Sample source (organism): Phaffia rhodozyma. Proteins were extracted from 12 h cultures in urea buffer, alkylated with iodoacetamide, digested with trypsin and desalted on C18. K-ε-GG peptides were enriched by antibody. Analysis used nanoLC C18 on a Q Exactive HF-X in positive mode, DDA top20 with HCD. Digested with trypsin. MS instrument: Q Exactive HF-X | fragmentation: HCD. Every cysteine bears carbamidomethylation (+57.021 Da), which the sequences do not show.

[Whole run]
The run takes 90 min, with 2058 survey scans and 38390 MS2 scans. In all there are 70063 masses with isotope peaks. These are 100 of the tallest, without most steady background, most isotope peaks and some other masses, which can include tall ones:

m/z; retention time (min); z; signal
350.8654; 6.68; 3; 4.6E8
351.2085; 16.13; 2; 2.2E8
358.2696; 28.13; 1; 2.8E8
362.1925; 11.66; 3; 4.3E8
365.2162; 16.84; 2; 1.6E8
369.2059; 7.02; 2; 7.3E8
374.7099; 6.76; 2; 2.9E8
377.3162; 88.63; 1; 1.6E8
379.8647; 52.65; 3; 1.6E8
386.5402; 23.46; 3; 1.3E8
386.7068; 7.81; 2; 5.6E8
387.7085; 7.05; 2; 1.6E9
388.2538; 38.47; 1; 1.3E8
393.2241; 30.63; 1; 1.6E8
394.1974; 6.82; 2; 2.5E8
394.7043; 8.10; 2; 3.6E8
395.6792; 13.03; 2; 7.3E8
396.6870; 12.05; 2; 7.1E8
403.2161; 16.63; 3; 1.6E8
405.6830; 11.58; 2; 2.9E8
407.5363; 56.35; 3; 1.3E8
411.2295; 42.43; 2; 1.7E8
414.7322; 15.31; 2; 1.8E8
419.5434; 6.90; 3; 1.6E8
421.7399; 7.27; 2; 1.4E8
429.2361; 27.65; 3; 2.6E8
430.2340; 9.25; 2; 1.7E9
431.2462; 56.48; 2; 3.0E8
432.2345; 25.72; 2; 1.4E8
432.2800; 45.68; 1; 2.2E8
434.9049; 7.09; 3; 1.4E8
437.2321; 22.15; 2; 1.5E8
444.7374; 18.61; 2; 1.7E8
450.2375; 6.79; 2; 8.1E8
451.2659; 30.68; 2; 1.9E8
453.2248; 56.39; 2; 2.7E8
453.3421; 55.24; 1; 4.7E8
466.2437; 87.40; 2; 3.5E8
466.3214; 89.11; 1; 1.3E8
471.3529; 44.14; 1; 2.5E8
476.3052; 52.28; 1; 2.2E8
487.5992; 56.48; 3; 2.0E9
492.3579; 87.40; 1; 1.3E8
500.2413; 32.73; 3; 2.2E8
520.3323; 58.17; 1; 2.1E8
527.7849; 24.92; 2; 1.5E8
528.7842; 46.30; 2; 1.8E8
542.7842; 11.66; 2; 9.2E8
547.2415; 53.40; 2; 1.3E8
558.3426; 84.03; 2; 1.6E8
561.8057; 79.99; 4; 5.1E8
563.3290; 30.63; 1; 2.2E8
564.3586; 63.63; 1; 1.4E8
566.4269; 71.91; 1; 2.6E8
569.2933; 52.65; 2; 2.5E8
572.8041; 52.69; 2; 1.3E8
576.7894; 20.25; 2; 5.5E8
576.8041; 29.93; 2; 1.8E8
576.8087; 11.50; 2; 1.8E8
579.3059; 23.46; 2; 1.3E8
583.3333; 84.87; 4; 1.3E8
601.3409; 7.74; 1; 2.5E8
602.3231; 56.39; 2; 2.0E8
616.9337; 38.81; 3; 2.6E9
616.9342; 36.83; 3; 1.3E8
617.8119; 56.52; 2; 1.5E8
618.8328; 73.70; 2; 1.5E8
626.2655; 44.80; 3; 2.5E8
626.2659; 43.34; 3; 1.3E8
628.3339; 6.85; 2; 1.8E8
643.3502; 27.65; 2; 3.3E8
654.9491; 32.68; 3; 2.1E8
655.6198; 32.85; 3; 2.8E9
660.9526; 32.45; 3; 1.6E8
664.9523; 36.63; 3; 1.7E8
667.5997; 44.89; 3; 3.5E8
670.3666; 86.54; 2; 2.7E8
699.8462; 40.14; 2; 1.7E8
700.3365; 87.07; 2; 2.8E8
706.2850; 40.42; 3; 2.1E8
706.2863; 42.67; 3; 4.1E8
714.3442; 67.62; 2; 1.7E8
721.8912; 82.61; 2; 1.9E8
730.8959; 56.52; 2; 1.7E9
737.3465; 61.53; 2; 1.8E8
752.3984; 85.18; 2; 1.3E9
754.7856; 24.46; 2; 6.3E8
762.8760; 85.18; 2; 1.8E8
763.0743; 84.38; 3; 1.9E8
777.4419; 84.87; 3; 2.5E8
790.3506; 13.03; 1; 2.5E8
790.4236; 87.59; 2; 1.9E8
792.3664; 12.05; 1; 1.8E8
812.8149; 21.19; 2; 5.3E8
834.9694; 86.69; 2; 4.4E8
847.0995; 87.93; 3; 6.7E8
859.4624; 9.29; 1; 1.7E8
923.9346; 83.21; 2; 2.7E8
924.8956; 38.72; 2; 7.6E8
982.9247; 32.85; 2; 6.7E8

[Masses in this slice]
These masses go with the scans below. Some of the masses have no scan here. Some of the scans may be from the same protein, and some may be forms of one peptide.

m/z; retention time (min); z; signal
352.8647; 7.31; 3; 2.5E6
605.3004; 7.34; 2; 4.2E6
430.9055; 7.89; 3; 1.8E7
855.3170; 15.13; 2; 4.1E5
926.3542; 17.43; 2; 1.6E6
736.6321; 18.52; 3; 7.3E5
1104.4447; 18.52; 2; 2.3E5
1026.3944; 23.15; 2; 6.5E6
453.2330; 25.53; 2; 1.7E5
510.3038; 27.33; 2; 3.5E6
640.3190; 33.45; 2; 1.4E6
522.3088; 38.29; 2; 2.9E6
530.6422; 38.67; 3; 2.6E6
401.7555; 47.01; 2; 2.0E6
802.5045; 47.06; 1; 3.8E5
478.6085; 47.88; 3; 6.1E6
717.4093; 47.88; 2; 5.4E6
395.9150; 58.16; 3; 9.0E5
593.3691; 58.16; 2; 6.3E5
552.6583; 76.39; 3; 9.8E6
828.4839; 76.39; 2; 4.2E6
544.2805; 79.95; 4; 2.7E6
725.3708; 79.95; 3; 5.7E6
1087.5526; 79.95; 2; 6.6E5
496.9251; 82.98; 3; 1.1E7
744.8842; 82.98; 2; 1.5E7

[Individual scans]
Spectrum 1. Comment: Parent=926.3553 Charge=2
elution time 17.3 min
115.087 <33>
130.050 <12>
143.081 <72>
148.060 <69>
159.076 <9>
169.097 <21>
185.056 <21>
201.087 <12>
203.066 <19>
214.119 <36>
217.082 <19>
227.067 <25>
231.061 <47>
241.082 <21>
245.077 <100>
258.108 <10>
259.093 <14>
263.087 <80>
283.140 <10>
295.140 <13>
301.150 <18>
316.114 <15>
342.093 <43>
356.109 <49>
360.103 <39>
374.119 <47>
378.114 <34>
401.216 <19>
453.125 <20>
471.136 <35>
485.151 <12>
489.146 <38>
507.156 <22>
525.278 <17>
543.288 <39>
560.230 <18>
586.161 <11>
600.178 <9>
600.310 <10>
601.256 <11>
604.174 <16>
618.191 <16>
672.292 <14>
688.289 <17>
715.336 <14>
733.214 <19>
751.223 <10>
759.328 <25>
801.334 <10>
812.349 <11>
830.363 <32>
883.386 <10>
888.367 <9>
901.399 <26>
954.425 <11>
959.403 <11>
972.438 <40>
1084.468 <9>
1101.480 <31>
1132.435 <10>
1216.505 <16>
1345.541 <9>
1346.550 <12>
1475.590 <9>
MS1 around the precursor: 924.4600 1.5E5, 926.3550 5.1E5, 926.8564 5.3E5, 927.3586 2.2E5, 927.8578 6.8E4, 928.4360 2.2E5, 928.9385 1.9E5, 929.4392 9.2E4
Possible peptides:
- AAASK(+114.04)GDDAAEDEEDDE [very high, 99%]
Interpreted peaks: {"a2": 115.087, "y1-H2O": 130.050, "b2": 143.081, "y1": 148.060, "internal-AS": 159.076, "internal-AE": 201.087, "internal-DD-CO": 203.066, "b3": 214.119, "internal-DD": 231.061, "internal-EE-H2O": 241.082, "y2-H2O": 245.077, "internal-DAA": 258.108, "internal-EE": 259.093, "y2": 263.087, "b4-H2O": 283.140, "b4": 301.150, "internal-AED": 316.114, "internal-EDE-H2O": 356.109, "y3-H2O": 360.103, "internal-EDE": 374.119, "y3": 378.114, "internal-ASK(+114.04)": 401.216, "y4-H2O": 489.146, "y4": 507.156, "b5-H2O": 525.278, "b5": 543.288, "b6": 600.310, "y5-H2O": 618.191, "b7": 715.336, "y6-H2O": 733.214, "y6": 751.223, "b8-H2O": 812.349, "b8": 830.363, "b9-H2O": 883.386, "b9": 901.399, "b10-H2O": 954.425, "b10": 972.438, "b11": 1101.480, "b12": 1216.505, "b13": 1345.541, "b13 isotope": 1346.550}

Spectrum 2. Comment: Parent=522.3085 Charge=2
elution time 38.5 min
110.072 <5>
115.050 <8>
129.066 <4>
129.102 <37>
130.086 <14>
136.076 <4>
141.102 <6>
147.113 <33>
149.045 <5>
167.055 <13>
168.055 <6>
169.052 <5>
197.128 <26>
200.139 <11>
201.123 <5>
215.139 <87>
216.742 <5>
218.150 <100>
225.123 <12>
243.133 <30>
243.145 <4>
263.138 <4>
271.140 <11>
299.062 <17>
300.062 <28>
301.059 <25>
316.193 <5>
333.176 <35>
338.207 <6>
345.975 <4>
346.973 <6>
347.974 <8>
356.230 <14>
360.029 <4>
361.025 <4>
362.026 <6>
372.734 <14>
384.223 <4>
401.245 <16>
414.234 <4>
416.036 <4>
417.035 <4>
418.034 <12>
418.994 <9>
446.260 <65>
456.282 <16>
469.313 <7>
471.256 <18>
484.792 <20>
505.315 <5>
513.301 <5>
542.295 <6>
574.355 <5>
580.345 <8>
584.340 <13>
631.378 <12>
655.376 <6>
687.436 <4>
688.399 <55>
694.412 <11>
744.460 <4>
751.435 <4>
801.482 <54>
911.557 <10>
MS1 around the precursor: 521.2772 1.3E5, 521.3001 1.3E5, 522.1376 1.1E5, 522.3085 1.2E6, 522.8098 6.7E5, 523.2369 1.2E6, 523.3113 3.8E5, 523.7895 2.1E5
Possible peptides:
- ELLK(+114.04)LDAK [very high, 99%]
Interpreted peaks: {"y1-H2O": 129.102, "y1-NH3": 130.086, "y1": 147.113, "y2-H2O": 200.139, "y2-NH3": 201.123, "a2": 215.139, "y2": 218.150, "b2-H2O": 225.123, "b2": 243.133, "y3": 333.176, "b3-H2O": 338.207, "internal-LK(+114.04)": 356.230, "y6++": 401.245, "y4": 446.260, "internal-LLK(+114.04)": 469.313, "internal-K(+114.04)LD": 471.256, "prec-H2O++": 513.301, "internal-K(+114.04)LDA": 542.295, "b4-H2O": 580.345, "internal-LK(+114.04)LD": 584.340, "y5": 688.399, "b5-NH3": 694.412, "y6": 801.482}

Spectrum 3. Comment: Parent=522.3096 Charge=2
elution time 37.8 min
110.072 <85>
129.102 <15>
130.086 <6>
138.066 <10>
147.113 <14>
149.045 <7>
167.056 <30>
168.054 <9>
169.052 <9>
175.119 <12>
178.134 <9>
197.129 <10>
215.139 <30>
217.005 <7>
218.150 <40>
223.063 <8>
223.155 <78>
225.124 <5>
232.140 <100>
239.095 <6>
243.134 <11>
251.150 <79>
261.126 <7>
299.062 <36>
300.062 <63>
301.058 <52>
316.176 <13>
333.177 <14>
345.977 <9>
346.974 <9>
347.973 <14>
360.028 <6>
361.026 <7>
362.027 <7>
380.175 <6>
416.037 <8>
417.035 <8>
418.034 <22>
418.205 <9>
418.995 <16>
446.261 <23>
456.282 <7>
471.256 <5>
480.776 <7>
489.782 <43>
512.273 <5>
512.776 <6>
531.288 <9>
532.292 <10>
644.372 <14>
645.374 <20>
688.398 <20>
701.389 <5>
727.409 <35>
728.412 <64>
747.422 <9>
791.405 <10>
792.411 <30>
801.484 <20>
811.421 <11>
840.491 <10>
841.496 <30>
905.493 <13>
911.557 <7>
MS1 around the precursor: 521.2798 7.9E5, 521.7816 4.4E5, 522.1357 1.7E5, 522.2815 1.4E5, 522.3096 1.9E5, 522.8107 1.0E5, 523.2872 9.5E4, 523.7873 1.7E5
The same precursor as scan 2. Recurring here: that scan's b2, y1, y2, y3, y4, y5 and y6.
Possible peptides:
- ELLK(+114.04)LDAK [high, 90%]
Interpreted peaks: {"y1-H2O": 129.102, "y1-NH3": 130.086, "y1": 147.113, "a2": 215.139, "y2": 218.150, "b2-H2O": 225.124, "b2": 243.134, "y3": 333.177, "y4": 446.261, "y5": 688.398, "y6": 801.484}
Apparently also in the isolation window: HLM(+15.99)LLADGR/2 at m/z 521.28, with y1 175.119, y2 232.140, b2 251.150, y4 418.205, y5 531.288, y6 644.372, y7 791.405

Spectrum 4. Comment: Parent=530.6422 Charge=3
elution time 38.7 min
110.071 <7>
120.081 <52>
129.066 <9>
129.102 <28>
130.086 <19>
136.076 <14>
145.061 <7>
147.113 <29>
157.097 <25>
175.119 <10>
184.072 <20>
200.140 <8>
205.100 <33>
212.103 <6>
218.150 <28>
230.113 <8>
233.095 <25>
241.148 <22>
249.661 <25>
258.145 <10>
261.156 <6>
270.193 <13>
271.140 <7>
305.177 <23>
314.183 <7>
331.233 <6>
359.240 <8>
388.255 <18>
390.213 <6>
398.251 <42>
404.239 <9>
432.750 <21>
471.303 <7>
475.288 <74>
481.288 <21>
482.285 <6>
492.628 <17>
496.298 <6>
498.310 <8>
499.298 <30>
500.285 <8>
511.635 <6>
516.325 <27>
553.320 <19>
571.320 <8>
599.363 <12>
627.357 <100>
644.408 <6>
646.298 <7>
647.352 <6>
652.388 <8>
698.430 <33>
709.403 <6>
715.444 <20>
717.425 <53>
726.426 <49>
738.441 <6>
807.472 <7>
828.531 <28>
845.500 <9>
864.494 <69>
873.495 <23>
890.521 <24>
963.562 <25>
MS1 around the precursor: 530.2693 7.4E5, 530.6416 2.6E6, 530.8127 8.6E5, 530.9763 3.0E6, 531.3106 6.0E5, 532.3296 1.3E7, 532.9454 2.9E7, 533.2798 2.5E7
Possible peptides:
- RLQTQVFK(+114.04)SGLAK [very high, 99%]
Interpreted peaks: {"immonium F": 120.081, "y1-H2O": 129.102, "y1-NH3": 130.086, "internal-SG": 145.061, "y1": 147.113, "y2-H2O": 200.140, "internal-QT-H2O": 212.103, "y2": 218.150, "internal-QT": 230.113, "b4-H2O++": 241.148, "internal-SGL": 258.145, "b2": 270.193, "b5-H2O++": 305.177, "b5++": 314.183, "y3": 331.233, "y4": 388.255, "internal-FK(+114.04)": 390.213, "b3": 398.251, "y7++": 432.750, "a4": 471.303, "y5": 475.288, "b4-H2O": 481.288, "y8++": 482.285, "b4": 499.298, "internal-K(+114.04)SGL": 500.285, "a5": 599.363, "b5": 627.357, "a6": 698.430, "b6-NH3": 709.403, "y6": 717.425, "b6": 726.426, "a7": 845.500, "y7": 864.494, "b7": 873.495, "y8": 963.562}

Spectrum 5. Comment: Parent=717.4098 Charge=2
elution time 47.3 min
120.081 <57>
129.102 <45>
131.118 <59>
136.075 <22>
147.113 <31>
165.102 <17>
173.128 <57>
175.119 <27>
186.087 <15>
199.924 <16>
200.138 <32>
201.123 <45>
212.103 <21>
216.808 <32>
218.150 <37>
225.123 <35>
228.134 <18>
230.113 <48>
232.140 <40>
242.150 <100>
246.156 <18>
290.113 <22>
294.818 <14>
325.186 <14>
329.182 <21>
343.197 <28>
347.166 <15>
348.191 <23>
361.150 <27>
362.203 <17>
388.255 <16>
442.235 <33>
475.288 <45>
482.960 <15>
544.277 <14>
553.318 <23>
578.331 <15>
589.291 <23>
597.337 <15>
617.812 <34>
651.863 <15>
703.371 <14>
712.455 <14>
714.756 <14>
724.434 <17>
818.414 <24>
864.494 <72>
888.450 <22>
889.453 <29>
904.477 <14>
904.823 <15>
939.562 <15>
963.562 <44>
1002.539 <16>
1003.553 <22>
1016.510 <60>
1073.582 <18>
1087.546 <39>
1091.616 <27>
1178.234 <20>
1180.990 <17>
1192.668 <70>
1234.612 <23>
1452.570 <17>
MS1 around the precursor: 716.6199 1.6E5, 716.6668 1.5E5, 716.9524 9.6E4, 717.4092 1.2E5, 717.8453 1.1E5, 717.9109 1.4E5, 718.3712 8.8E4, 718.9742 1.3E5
Against scan 4, the neutral mass is about 156.10 Da lighter. Shared peaks include that scan's y1, y2, y4, y5, y7 and y8. Moved by the same mass: that scan's b3 to 242.150 (b2 here), b4 to 343.197 (b3 here).
Possible peptides:
- LQTQVFK(+114.04)SGLAK [very high, 99%]
Interpreted peaks: {"immonium F": 120.081, "y1-H2O": 129.102, "y1": 147.113, "y2-H2O": 200.138, "y2-NH3": 201.123, "y2": 218.150, "b2-NH3": 225.123, "b2": 242.150, "b3-H2O": 325.186, "internal-TQV": 329.182, "b3": 343.197, "y4": 388.255, "y5": 475.288, "y11-H2O++": 651.863, "y7": 864.494, "y8": 963.562, "y9": 1091.616, "y10": 1192.668}

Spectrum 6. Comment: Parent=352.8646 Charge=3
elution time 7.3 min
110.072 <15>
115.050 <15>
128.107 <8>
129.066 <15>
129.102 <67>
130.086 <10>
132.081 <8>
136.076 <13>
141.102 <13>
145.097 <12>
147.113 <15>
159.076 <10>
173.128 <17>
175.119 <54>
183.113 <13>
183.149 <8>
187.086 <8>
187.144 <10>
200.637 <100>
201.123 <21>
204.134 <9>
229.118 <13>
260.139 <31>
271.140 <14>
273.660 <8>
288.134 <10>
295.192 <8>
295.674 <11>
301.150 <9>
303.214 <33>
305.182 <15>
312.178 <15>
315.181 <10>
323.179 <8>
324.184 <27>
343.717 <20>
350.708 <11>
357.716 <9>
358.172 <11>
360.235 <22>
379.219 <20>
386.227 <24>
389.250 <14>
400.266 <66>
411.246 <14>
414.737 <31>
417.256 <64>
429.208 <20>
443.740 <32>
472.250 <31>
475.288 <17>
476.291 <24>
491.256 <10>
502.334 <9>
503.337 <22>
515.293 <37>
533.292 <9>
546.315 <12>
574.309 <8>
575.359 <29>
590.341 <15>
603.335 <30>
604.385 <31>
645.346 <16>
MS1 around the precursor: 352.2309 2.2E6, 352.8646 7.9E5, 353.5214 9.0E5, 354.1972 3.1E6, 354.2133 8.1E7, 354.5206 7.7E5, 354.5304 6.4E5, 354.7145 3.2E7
Possible peptides:
- LDAK(+114.04)DPKR [very high, 99%]
Interpreted peaks: {"y1": 175.119, "y3++": 200.637, "a2": 201.123, "b2": 229.118, "y2": 303.214, "y5++": 379.219, "y3": 400.266, "y6++": 414.737, "internal-DAK(+114.04)": 429.208, "y7++": 472.250, "y4": 515.293}

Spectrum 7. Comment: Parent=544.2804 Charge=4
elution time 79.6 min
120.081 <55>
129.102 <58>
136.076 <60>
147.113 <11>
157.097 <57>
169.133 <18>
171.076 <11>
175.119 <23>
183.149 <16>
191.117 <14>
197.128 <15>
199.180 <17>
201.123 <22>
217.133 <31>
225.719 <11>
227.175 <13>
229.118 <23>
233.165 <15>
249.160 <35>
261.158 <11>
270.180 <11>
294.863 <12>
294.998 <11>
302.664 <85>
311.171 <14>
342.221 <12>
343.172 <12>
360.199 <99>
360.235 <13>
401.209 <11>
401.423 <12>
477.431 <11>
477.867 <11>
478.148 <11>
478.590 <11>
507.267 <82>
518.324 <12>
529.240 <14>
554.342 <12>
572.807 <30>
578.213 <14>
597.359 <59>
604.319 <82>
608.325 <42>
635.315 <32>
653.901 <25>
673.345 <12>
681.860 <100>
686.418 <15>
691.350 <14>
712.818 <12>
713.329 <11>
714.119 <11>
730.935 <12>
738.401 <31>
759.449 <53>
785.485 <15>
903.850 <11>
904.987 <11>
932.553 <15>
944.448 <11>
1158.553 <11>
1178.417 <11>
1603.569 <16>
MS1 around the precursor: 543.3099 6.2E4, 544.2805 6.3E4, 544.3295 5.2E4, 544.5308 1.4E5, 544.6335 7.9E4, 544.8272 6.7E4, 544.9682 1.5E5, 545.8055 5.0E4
Possible peptides:
- LDSQK(+114.04)HIDFALTSPFGGAR [high, 90%]
Interpreted peaks: {"immonium F": 120.081, "y1": 175.119, "a2": 201.123, "b2": 229.118, "y6++": 302.664, "y4-NH3": 343.172, "y4": 360.199, "y5": 507.267, "y6": 604.319, "b10++": 635.315, "y7-H2O": 673.345, "y7": 691.350}

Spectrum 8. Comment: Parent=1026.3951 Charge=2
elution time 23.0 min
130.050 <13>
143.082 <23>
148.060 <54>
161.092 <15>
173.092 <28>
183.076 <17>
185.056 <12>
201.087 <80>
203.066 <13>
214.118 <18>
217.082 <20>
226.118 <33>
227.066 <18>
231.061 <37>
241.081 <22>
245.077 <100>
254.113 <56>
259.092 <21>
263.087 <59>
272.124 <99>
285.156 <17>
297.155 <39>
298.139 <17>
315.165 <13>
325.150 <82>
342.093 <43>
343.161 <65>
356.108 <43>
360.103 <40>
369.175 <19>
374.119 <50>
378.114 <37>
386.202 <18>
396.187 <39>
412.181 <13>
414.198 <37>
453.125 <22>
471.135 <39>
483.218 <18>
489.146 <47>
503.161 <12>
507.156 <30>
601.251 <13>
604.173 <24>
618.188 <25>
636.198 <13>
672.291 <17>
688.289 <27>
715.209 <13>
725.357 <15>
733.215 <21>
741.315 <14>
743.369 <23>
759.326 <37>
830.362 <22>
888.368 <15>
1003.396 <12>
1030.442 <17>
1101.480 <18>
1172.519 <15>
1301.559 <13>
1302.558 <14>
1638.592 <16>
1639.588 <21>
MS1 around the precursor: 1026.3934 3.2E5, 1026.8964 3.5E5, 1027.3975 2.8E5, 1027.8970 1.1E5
Compared with scan 1, the neutral mass is about 200.08 Da heavier. Recurring here: scan 1's y1, y2, y3 and y4. Shifted by that mass: scan 1's b2 to 343.161 (b4 here), b3 to 414.198 (b5 here), b5 to 743.369 (b7 here), b8 to 1030.442 (b10 here), b9 to 1101.480 (b11 here).
Possible peptides:
- EAAAASK(+114.04)GDDAAEDEEDDE [very high, 99%]
Interpreted peaks: {"y1-H2O": 130.050, "internal-AA": 143.082, "y1": 148.060, "a2": 173.092, "b2-H2O": 183.076, "b2": 201.087, "internal-DD-CO": 203.066, "internal-AAA": 214.118, "internal-DD": 231.061, "internal-EE-H2O": 241.081, "y2-H2O": 245.077, "b3-H2O": 254.113, "internal-EE": 259.092, "y2": 263.087, "b3": 272.124, "internal-AAAA": 285.156, "a4": 315.165, "b4-H2O": 325.150, "b4": 343.161, "internal-EDE-H2O": 356.108, "y3-H2O": 360.103, "internal-EDE": 374.119, "y3": 378.114, "a5": 386.202, "b5-H2O": 396.187, "b5": 414.198, "b6-H2O": 483.218, "y4-H2O": 489.146, "internal-EDEE": 503.161, "y4": 507.156, "y5-H2O": 618.188, "y5": 636.198, "b7-H2O": 725.357, "y6-H2O": 733.215, "b7": 743.369, "b10": 1030.442, "b11": 1101.480, "b12": 1172.519, "b13": 1301.559, "b13 isotope": 1302.558, "y14": 1638.592, "y14 isotope": 1639.588}

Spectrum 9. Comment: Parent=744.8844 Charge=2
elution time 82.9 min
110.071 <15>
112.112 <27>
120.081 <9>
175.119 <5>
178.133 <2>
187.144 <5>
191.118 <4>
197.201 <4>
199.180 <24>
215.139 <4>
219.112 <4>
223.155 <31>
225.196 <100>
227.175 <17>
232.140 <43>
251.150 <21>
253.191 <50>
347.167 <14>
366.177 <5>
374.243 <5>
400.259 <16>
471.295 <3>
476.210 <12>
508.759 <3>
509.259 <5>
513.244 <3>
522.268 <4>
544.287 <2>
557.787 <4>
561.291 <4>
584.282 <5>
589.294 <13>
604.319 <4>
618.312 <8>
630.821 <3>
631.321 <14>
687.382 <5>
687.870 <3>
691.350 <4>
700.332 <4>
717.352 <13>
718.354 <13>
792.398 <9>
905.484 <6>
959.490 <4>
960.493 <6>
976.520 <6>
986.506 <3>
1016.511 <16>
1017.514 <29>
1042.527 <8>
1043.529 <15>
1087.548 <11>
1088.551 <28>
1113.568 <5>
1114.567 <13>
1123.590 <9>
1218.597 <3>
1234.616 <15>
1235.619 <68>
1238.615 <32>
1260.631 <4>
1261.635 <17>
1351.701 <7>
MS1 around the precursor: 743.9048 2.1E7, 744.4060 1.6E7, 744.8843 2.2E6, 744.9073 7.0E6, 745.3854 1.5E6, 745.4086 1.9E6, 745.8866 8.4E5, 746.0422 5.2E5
Compared with scan 7, the neutral mass is about 685.34 Da lighter. Recurring here: that scan's y1, y6 and y7.
Possible peptides:
- HIDFALTSPFGGAR [very high, 99%]
Interpreted peaks: {"immonium H": 110.071, "immonium F": 120.081, "y1": 175.119, "a2": 223.155, "b2": 251.150, "b3": 366.177, "b4": 513.244, "b5": 584.282, "y6": 604.319, "y7": 691.350, "y8": 792.398, "y9": 905.484, "y10-NH3": 959.490, "y10": 976.520, "y11": 1123.590, "y12": 1238.615, "y13": 1351.701}

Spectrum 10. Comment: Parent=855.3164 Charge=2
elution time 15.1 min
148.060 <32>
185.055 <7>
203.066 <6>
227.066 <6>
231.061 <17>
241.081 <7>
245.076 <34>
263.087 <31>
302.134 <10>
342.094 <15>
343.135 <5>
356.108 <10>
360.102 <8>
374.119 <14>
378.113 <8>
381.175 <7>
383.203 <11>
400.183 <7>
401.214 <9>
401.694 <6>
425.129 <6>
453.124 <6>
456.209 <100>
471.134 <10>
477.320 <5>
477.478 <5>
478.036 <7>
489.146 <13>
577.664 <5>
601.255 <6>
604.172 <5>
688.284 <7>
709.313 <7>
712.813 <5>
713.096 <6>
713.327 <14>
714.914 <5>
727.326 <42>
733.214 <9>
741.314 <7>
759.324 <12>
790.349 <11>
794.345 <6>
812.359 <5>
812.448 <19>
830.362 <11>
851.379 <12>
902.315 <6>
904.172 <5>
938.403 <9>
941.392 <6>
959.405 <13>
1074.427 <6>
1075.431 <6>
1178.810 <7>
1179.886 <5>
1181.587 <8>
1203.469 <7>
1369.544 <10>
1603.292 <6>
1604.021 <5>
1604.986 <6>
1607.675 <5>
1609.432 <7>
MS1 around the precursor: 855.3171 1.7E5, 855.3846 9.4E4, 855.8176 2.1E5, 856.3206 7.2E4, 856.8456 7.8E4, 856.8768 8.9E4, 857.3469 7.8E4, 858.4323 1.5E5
Compared with scan 1, the neutral mass is about 142.08 Da lighter. Shared peaks include that scan's y1, y2 and y3. Shifted by that mass: that scan's b5 to 401.214 (b3 here), b8 to 688.284 (b6 here), b9 to 759.324 (b7 here), b10 to 830.362 (b8 here), b11 to 959.405 (b9 here).
Possible peptides:
- ASK(+114.04)GDDAAEDEEDDE [very high, 99%]
Interpreted peaks: {"y1": 148.060, "y2-H2O": 245.076, "y2": 263.087, "internal-EDE-H2O": 356.108, "y3-H2O": 360.102, "internal-EDE": 374.119, "y3": 378.113, "b3-H2O": 383.203, "b3": 401.214, "y4-H2O": 489.146, "b6": 688.284, "y6-H2O": 733.214, "b7-H2O": 741.314, "b7": 759.324, "b8-H2O": 812.359, "b8": 830.362, "b9-H2O": 941.392, "b9": 959.405, "b10": 1074.427, "b10 isotope": 1075.431, "b11": 1203.469}

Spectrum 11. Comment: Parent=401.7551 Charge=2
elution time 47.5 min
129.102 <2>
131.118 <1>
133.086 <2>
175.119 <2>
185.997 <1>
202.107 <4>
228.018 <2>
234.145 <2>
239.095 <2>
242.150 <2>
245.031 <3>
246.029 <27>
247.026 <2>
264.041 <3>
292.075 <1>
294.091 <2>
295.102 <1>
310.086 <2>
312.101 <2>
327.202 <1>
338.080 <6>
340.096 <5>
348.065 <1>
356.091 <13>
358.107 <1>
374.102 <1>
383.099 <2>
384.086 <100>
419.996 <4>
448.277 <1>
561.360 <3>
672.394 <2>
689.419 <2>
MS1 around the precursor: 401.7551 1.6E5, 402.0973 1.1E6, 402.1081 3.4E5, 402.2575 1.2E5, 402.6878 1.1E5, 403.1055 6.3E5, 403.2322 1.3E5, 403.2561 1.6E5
Possible peptides:
- IQLTLSK [high, 90%]
Interpreted peaks: {"y1-H2O": 129.102, "y2": 234.145, "b2": 242.150, "y4": 448.277, "y5": 561.360, "y6-NH3": 672.394, "y6": 689.419}

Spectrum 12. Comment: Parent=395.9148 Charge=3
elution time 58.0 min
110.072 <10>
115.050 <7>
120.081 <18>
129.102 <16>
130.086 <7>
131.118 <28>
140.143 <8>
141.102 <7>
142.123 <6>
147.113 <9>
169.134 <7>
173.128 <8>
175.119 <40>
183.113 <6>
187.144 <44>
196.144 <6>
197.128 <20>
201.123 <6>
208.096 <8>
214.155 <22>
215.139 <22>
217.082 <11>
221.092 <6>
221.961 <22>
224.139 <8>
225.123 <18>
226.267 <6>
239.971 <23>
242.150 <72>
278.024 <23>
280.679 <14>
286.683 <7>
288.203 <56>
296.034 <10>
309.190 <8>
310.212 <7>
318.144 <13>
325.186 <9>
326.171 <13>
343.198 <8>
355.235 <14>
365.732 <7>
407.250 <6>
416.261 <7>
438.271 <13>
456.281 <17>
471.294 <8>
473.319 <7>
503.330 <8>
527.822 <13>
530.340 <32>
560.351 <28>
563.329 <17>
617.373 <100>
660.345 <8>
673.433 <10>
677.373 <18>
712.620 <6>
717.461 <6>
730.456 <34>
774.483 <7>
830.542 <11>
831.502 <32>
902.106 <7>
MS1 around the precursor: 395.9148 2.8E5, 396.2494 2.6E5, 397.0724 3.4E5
Relative to scan 11, the neutral mass is about 383.23 Da heavier. The peaks in common include scan 11's b2. Shifted by that mass: that scan's y2 to 617.373 (y4 here), y4 to 831.502 (y6 here).
Possible peptides:
- IQLTLSK(+114.04)IR [very high, 99%]
Interpreted peaks: {"internal-LS-CO": 173.128, "y1": 175.119, "internal-LS-H2O": 183.113, "internal-LT-CO": 187.144, "internal-LT-H2O": 197.128, "internal-LS": 201.123, "a2": 214.155, "internal-LT": 215.139, "b2-H2O": 224.139, "b2-NH3": 225.123, "b2": 242.150, "y2": 288.203, "y4++": 309.190, "internal-QLT-H2O": 325.186, "internal-QLT": 343.198, "b3": 355.235, "y5++": 365.732, "y6-H2O++": 407.250, "b4-H2O": 438.271, "b4": 456.281, "y8-H2O++": 527.822, "y3": 530.340, "y4": 617.373, "y5": 730.456, "y6": 831.502}

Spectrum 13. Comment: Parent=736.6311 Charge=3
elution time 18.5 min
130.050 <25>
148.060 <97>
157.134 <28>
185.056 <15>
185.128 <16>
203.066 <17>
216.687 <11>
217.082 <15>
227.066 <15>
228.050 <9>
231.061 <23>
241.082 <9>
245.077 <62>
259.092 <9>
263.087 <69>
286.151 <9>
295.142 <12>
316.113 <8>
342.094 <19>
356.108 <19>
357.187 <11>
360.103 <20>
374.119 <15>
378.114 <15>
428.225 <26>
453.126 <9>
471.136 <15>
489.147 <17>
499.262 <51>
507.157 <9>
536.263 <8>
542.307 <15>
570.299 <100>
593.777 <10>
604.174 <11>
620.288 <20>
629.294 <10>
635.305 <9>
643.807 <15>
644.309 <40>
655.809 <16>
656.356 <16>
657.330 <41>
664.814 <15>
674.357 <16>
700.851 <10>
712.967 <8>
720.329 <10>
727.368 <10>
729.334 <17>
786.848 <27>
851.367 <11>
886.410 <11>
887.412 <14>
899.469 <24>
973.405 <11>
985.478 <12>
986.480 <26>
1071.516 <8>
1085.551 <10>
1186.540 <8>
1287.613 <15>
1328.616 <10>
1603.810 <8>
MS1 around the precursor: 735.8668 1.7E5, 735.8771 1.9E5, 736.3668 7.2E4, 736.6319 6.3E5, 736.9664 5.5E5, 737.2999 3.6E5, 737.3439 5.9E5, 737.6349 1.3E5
Against scan 8, the neutral mass is about 156.10 Da heavier. Recurring here: scan 8's y1, y2, y3 and y4. Shifted by that mass: scan 8's b2 to 357.187 (b3 here), b3 to 428.225 (b4 here), b4 to 499.262 (b5 here), b5 to 570.299 (b6 here), b7 to 899.469 (b8 here).
Possible peptides:
- REAAAASK(+114.04)GDDAAEDEEDDE [very high, 99%]
Interpreted peaks: {"y1-H2O": 130.050, "y1": 148.060, "internal-DD-CO": 203.066, "internal-DD": 231.061, "internal-EE-H2O": 241.082, "y2-H2O": 245.077, "internal-EE": 259.092, "y2": 263.087, "b2": 286.151, "internal-AED": 316.113, "internal-EDE-H2O": 356.108, "b3": 357.187, "y3-H2O": 360.103, "internal-EDE": 374.119, "y3": 378.114, "b4": 428.225, "y4-H2O": 489.147, "b5": 499.262, "y4": 507.157, "b10++": 536.263, "a6": 542.307, "b6": 570.299, "b11++": 593.777, "b12-H2O++": 620.288, "b12++": 629.294, "b13-H2O++": 655.809, "b7": 657.330, "b13++": 664.814, "b14-H2O++": 720.329, "b14++": 729.334, "b15++": 786.848, "b16++": 851.367, "b8": 899.469, "b18++": 973.405, "b10": 1071.516, "b11": 1186.540, "b13": 1328.616}

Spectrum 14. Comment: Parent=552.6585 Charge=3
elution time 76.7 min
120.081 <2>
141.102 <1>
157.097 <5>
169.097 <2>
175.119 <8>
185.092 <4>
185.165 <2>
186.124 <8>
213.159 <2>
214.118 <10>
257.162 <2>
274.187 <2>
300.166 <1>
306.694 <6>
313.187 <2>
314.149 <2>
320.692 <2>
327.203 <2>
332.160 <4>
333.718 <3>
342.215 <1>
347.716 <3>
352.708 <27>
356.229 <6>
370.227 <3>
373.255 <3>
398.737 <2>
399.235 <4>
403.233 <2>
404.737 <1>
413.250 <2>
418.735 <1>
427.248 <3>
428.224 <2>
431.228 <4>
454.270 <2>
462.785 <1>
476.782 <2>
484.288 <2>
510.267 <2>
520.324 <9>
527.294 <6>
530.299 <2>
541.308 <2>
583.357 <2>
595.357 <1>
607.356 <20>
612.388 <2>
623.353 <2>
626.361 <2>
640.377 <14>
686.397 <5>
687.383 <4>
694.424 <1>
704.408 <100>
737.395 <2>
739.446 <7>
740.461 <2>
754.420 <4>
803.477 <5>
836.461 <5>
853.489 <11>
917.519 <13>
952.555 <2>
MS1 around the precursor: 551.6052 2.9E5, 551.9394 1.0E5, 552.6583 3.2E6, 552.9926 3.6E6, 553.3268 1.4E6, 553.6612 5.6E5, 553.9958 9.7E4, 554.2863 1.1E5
Possible peptides:
- VGK(+114.04)QIVNVPSFVVR [very high, 99%]
Interpreted peaks: {"immonium F": 120.081, "b2": 157.097, "y1": 175.119, "internal-PS": 185.092, "internal-IV-CO": 185.165, "internal-VN-CO": 186.124, "internal-IV": 213.159, "internal-VN": 214.118, "y2-NH3": 257.162, "y2": 274.187, "internal-GK(+114.04)": 300.166, "internal-VNV": 313.187, "internal-PSF-H2O": 314.149, "b5++": 320.692, "internal-IVN": 327.203, "internal-PSF": 332.160, "y6++": 352.708, "y3-NH3": 356.229, "b6++": 370.227, "y3": 373.255, "b3": 399.235, "b7-NH3++": 418.735, "b7++": 427.248, "internal-GK(+114.04)Q": 428.224, "internal-VPSF": 431.228, "b8++": 476.782, "internal-K(+114.04)QI": 484.288, "b4-NH3": 510.267, "y4": 520.324, "b4": 527.294, "internal-PSFVV": 530.299, "internal-GK(+114.04)QI": 541.308, "internal-K(+114.04)QIV": 583.357, "y5": 607.356, "b5-NH3": 623.353, "b5": 640.377, "y6-H2O": 686.397, "y6-NH3": 687.383, "y6": 704.408, "b6": 739.446, "y7": 803.477, "b7-NH3": 836.461, "b7": 853.489, "y8": 917.519, "b8": 952.555}

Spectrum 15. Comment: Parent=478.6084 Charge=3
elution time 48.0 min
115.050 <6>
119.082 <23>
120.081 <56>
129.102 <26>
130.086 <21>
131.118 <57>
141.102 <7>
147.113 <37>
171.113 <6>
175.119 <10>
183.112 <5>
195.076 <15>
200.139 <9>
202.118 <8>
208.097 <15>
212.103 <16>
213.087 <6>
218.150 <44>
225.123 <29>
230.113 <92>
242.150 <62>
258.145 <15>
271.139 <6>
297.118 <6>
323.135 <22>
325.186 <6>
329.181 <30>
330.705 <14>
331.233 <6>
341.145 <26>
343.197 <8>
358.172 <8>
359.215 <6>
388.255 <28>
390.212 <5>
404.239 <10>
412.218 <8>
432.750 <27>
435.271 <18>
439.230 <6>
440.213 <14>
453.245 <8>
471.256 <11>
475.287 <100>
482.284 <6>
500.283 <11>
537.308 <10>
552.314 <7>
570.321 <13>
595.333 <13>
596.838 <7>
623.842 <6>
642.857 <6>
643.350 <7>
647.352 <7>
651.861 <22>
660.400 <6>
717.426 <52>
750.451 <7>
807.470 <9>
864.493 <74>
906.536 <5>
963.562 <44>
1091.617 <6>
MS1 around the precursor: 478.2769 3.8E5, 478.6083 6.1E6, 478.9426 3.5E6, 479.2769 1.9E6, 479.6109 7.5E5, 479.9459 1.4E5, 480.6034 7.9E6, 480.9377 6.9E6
Same neutral mass as scan 5, at another charge. Recurring here: that scan's b3, y1, y2, y4, y5, y7, y8 and y9.
Possible peptides:
- LQTQVFK(+114.04)SGLAK [very high, 99%]
Interpreted peaks: {"immonium F": 120.081, "y1-H2O": 129.102, "y1-NH3": 130.086, "y1": 147.113, "internal-GL": 171.113, "y2-H2O": 200.139, "internal-QT-CO": 202.118, "internal-QT-H2O": 212.103, "y2": 218.150, "b2-NH3": 225.123, "internal-QT": 230.113, "b2": 242.150, "internal-SGL": 258.145, "b3-H2O": 325.186, "internal-TQV": 329.181, "y3": 331.233, "b3": 343.197, "internal-QTQ": 358.172, "y6++": 359.215, "y4": 388.255, "internal-FK(+114.04)": 390.212, "y7++": 432.750, "b4-H2O": 453.245, "b4": 471.256, "y5": 475.287, "y8++": 482.284, "internal-K(+114.04)SGL": 500.283, "y9-H2O++": 537.308, "b5-H2O": 552.314, "b5": 570.321, "y10++": 596.838, "y11-H2O++": 651.861, "y6": 717.426, "y7": 864.493, "y8": 963.562, "y9": 1091.617}

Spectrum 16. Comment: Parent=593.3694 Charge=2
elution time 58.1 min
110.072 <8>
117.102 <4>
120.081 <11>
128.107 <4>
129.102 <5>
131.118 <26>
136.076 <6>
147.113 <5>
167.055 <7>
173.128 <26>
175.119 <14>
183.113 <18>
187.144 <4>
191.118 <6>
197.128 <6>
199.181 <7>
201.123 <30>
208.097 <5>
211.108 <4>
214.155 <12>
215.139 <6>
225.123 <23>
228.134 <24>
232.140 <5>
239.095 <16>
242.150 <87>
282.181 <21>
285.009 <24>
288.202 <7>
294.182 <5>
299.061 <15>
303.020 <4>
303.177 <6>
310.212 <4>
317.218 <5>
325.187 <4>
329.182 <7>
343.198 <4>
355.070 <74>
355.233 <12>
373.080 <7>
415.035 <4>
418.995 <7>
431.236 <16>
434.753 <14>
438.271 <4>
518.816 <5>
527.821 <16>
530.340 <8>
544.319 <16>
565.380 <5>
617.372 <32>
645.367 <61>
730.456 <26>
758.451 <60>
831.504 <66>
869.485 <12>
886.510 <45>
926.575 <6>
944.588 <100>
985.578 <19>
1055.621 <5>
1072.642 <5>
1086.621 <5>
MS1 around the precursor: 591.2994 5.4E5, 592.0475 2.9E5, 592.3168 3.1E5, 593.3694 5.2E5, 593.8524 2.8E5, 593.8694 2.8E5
The same neutral mass as scan 12, in a different charge state and at about the same time. Recurring here: that scan's b2, b3, y1, y2, y3, y4, y5 and y6.
Possible peptides:
- IQLTLSK(+114.04)IR [very high, 99%]
Interpreted peaks: {"y1": 175.119, "a2": 214.155, "b2-NH3": 225.123, "b2": 242.150, "y2": 288.202, "internal-QLT-H2O": 325.187, "internal-QLT": 343.198, "b3": 355.233, "b4-H2O": 438.271, "y8-H2O++": 527.821, "y3": 530.340, "y4": 617.372, "y5": 730.456, "y6": 831.504, "y7-H2O": 926.575, "y7": 944.588, "y8-NH3": 1055.621, "y8": 1072.642}

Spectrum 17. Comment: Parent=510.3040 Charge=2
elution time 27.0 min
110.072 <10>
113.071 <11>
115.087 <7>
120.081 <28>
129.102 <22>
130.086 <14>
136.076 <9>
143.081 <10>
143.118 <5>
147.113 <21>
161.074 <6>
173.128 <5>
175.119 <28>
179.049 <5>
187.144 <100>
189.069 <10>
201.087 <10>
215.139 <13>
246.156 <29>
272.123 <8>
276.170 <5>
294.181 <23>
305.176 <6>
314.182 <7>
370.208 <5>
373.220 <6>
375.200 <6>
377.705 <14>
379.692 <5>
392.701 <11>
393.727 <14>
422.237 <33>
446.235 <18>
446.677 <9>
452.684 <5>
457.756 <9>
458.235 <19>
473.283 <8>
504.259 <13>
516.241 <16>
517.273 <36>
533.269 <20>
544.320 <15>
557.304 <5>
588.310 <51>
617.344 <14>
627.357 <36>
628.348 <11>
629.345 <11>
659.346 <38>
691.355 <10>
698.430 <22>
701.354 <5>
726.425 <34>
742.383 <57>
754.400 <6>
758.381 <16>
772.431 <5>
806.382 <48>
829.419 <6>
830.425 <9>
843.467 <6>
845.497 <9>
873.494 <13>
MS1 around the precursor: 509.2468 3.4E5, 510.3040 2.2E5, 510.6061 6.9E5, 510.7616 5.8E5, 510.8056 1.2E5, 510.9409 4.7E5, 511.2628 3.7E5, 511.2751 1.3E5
Relative to scan 4, this peptide measures about 570.31 Da lighter. The peaks in common include scan 4's b5, b5++, b6, b7 and y1. Moved by the same mass: scan 4's y7 to 294.181 (y2 here).
Possible peptides:
- RLQTQVFK [high, 90%]
Interpreted peaks: {"immonium F": 120.081, "y1-H2O": 129.102, "y1-NH3": 130.086, "y1": 147.113, "y2-H2O": 276.170, "y2": 294.181, "b5-H2O++": 305.176, "b5++": 314.182, "b5": 627.357, "a6": 698.430, "b6": 726.425, "a7": 845.497, "b7": 873.494}
Apparently also in the isolation window: TIDM(+15.99)ANIAR/2 at m/z 510.76, with y1 175.119, b2 215.139, y2 246.156, y4 473.283, y5 544.320, y6 691.355, y7 806.382

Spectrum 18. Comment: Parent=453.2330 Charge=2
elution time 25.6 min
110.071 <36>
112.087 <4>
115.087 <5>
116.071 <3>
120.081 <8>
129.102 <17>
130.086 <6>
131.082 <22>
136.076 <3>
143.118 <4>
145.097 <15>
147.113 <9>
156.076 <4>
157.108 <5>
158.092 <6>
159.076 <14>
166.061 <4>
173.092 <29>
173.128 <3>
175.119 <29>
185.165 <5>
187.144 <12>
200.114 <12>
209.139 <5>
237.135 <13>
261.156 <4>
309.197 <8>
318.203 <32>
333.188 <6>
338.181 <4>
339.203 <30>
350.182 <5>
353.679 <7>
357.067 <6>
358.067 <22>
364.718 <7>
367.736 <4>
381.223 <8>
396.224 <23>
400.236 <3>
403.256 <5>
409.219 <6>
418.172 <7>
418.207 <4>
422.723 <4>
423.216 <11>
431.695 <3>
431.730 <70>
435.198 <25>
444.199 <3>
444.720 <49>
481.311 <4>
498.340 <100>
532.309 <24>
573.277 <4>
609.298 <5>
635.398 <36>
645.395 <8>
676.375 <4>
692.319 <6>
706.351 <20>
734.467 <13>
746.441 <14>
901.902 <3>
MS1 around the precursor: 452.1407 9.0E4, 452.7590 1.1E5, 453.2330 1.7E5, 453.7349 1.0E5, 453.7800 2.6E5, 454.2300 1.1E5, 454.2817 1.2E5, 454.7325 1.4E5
Possible peptides:
- (+43.01)-RPFESAR [very low, 30%]
- none of these [moderate, 70%]
Interpreted peaks: {"immonium R-NH3": 112.087, "immonium F": 120.081, "y1-H2O": 157.108, "y1-NH3": 158.092, "y1": 175.119, "b1": 200.114, "y3": 333.188, "y6++": 353.679, "prec-NH3++": 444.720, "b4": 573.277, "y5": 609.298, "y6": 706.351}

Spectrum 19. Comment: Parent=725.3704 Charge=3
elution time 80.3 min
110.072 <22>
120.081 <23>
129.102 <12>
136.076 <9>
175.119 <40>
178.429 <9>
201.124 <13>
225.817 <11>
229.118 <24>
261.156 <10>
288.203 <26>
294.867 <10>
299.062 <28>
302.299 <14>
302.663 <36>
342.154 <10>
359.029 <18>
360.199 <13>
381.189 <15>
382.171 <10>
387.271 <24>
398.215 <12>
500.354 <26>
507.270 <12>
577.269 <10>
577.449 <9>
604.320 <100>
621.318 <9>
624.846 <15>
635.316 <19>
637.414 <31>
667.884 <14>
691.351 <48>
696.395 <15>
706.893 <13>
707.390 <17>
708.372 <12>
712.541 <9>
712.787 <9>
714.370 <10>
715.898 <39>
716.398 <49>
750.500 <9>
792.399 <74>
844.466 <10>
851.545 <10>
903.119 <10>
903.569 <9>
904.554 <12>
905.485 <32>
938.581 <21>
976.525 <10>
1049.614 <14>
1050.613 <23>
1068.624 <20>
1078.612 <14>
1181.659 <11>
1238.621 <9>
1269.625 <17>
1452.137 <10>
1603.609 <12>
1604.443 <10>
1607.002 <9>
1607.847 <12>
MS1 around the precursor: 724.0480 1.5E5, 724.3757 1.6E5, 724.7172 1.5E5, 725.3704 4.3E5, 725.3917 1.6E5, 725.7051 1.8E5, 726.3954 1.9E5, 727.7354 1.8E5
Same neutral mass as scan 7, at another charge. Recurring here: scan 7's b2, b10++, y1, y4, y5, y6, y6++ and y7.
Possible peptides:
- LDSQK(+114.04)HIDFALTSPFGGAR [very high, 99%]
Interpreted peaks: {"immonium H": 110.072, "immonium F": 120.081, "y1": 175.119, "a2": 201.124, "b2": 229.118, "y6++": 302.663, "y4": 360.199, "y5": 507.270, "y6": 604.320, "b10++": 635.316, "y7": 691.351, "y8": 792.399, "y9": 905.485, "y10": 976.525, "y12": 1238.621, "b10": 1269.625}

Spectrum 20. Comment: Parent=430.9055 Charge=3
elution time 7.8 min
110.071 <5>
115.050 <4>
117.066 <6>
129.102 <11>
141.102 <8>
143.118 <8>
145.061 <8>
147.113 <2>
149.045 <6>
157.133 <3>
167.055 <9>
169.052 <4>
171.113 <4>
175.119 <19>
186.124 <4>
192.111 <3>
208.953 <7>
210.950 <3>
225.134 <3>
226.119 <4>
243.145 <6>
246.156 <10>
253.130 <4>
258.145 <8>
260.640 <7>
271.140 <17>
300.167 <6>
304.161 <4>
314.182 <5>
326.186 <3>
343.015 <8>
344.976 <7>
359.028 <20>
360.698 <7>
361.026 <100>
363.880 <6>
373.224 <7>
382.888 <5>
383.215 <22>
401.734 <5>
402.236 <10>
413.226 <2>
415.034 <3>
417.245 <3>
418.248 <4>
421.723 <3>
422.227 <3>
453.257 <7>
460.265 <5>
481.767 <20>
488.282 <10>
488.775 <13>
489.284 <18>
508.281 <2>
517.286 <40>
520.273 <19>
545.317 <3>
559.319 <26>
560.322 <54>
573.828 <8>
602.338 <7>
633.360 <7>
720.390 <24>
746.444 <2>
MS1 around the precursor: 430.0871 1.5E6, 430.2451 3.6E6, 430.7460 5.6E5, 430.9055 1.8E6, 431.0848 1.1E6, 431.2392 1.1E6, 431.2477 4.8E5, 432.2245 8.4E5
Possible peptides:
- SGLAK(+114.04)SIHHAR [very high, 99%]
Interpreted peaks: {"immonium H": 110.071, "a2": 117.066, "b2": 145.061, "y1": 175.119, "y3++": 192.111, "y2": 246.156, "b3": 258.145, "y4++": 260.640, "y6++": 360.698, "y9+++": 382.888, "y3": 383.215, "y7++": 481.767, "y8-H2O++": 508.281, "y8++": 517.286, "y4": 520.273, "y9++": 573.828, "y10++": 602.338, "y5": 633.360, "y6": 720.390}

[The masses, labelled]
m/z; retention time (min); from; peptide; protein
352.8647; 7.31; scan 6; LDAK(+114.04)DPKR; 40s ribosomal protein s9 (A0A0F7SN08)
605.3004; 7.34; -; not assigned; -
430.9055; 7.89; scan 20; SGLAK(+114.04)SIHHAR; 40s ribosomal protein s9 (A0A0F7SN08)
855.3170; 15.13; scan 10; ASK(+114.04)GDDAAEDEEDDE; 40s ribosomal protein s9 (A0A0F7SN08)
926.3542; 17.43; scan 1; AAASK(+114.04)GDDAAEDEEDDE; 40s ribosomal protein s9 (A0A0F7SN08)
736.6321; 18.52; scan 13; REAAAASK(+114.04)GDDAAEDEEDDE; 40s ribosomal protein s9 (A0A0F7SN08)
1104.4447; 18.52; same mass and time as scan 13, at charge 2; REAAAASK(+114.04)GDDAAEDEEDDE; 40s ribosomal protein s9 (A0A0F7SN08)
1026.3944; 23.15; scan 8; EAAAASK(+114.04)GDDAAEDEEDDE; 40s ribosomal protein s9 (A0A0F7SN08)
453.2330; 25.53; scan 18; (+43.01)-RPFESAR (only a guess); 40s ribosomal protein s9 (A0A0F7SN08), if the peptide is right
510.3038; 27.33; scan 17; RLQTQVFK; 40s ribosomal protein s9 (A0A0F7SN08)
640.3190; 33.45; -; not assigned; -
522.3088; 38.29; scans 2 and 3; ELLK(+114.04)LDAK; 40s ribosomal protein s9 (A0A0F7SN08)
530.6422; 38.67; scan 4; RLQTQVFK(+114.04)SGLAK; 40s ribosomal protein s9 (A0A0F7SN08)
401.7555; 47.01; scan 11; IQLTLSK; 40s ribosomal protein s9 (A0A0F7SN08)
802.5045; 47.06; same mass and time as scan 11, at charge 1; IQLTLSK; 40s ribosomal protein s9 (A0A0F7SN08)
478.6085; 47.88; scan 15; LQTQVFK(+114.04)SGLAK; 40s ribosomal protein s9 (A0A0F7SN08)
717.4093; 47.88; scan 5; LQTQVFK(+114.04)SGLAK; 40s ribosomal protein s9 (A0A0F7SN08)
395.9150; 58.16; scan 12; IQLTLSK(+114.04)IR; 40s ribosomal protein s9 (A0A0F7SN08)
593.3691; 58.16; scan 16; IQLTLSK(+114.04)IR; 40s ribosomal protein s9 (A0A0F7SN08)
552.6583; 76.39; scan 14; VGK(+114.04)QIVNVPSFVVR; 40s ribosomal protein s9 (A0A0F7SN08)
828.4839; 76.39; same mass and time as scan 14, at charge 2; VGK(+114.04)QIVNVPSFVVR; 40s ribosomal protein s9 (A0A0F7SN08)
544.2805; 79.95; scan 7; LDSQK(+114.04)HIDFALTSPFGGAR; 40s ribosomal protein s9 (A0A0F7SN08)
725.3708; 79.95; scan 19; LDSQK(+114.04)HIDFALTSPFGGAR; 40s ribosomal protein s9 (A0A0F7SN08)
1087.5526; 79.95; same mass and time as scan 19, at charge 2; LDSQK(+114.04)HIDFALTSPFGGAR; 40s ribosomal protein s9 (A0A0F7SN08)
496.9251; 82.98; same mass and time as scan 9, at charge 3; HIDFALTSPFGGAR; 40s ribosomal protein s9 (A0A0F7SN08)
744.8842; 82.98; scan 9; HIDFALTSPFGGAR; 40s ribosomal protein s9 (A0A0F7SN08)

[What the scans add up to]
- Scans 1, 2, 3, 4, 5, 6, 7, 8, 9, 10, 11, 12, 13, 14, 15, 16, 17, 19 and 20: 15 peptides of 40s ribosomal protein s9 (A0A0F7SN08, Phaffia rhodozyma). These scans cover residues 45-53, 58-69, 108-126, 136-168 and 176-195 of its 195 residues. Scan 18 may belong here too.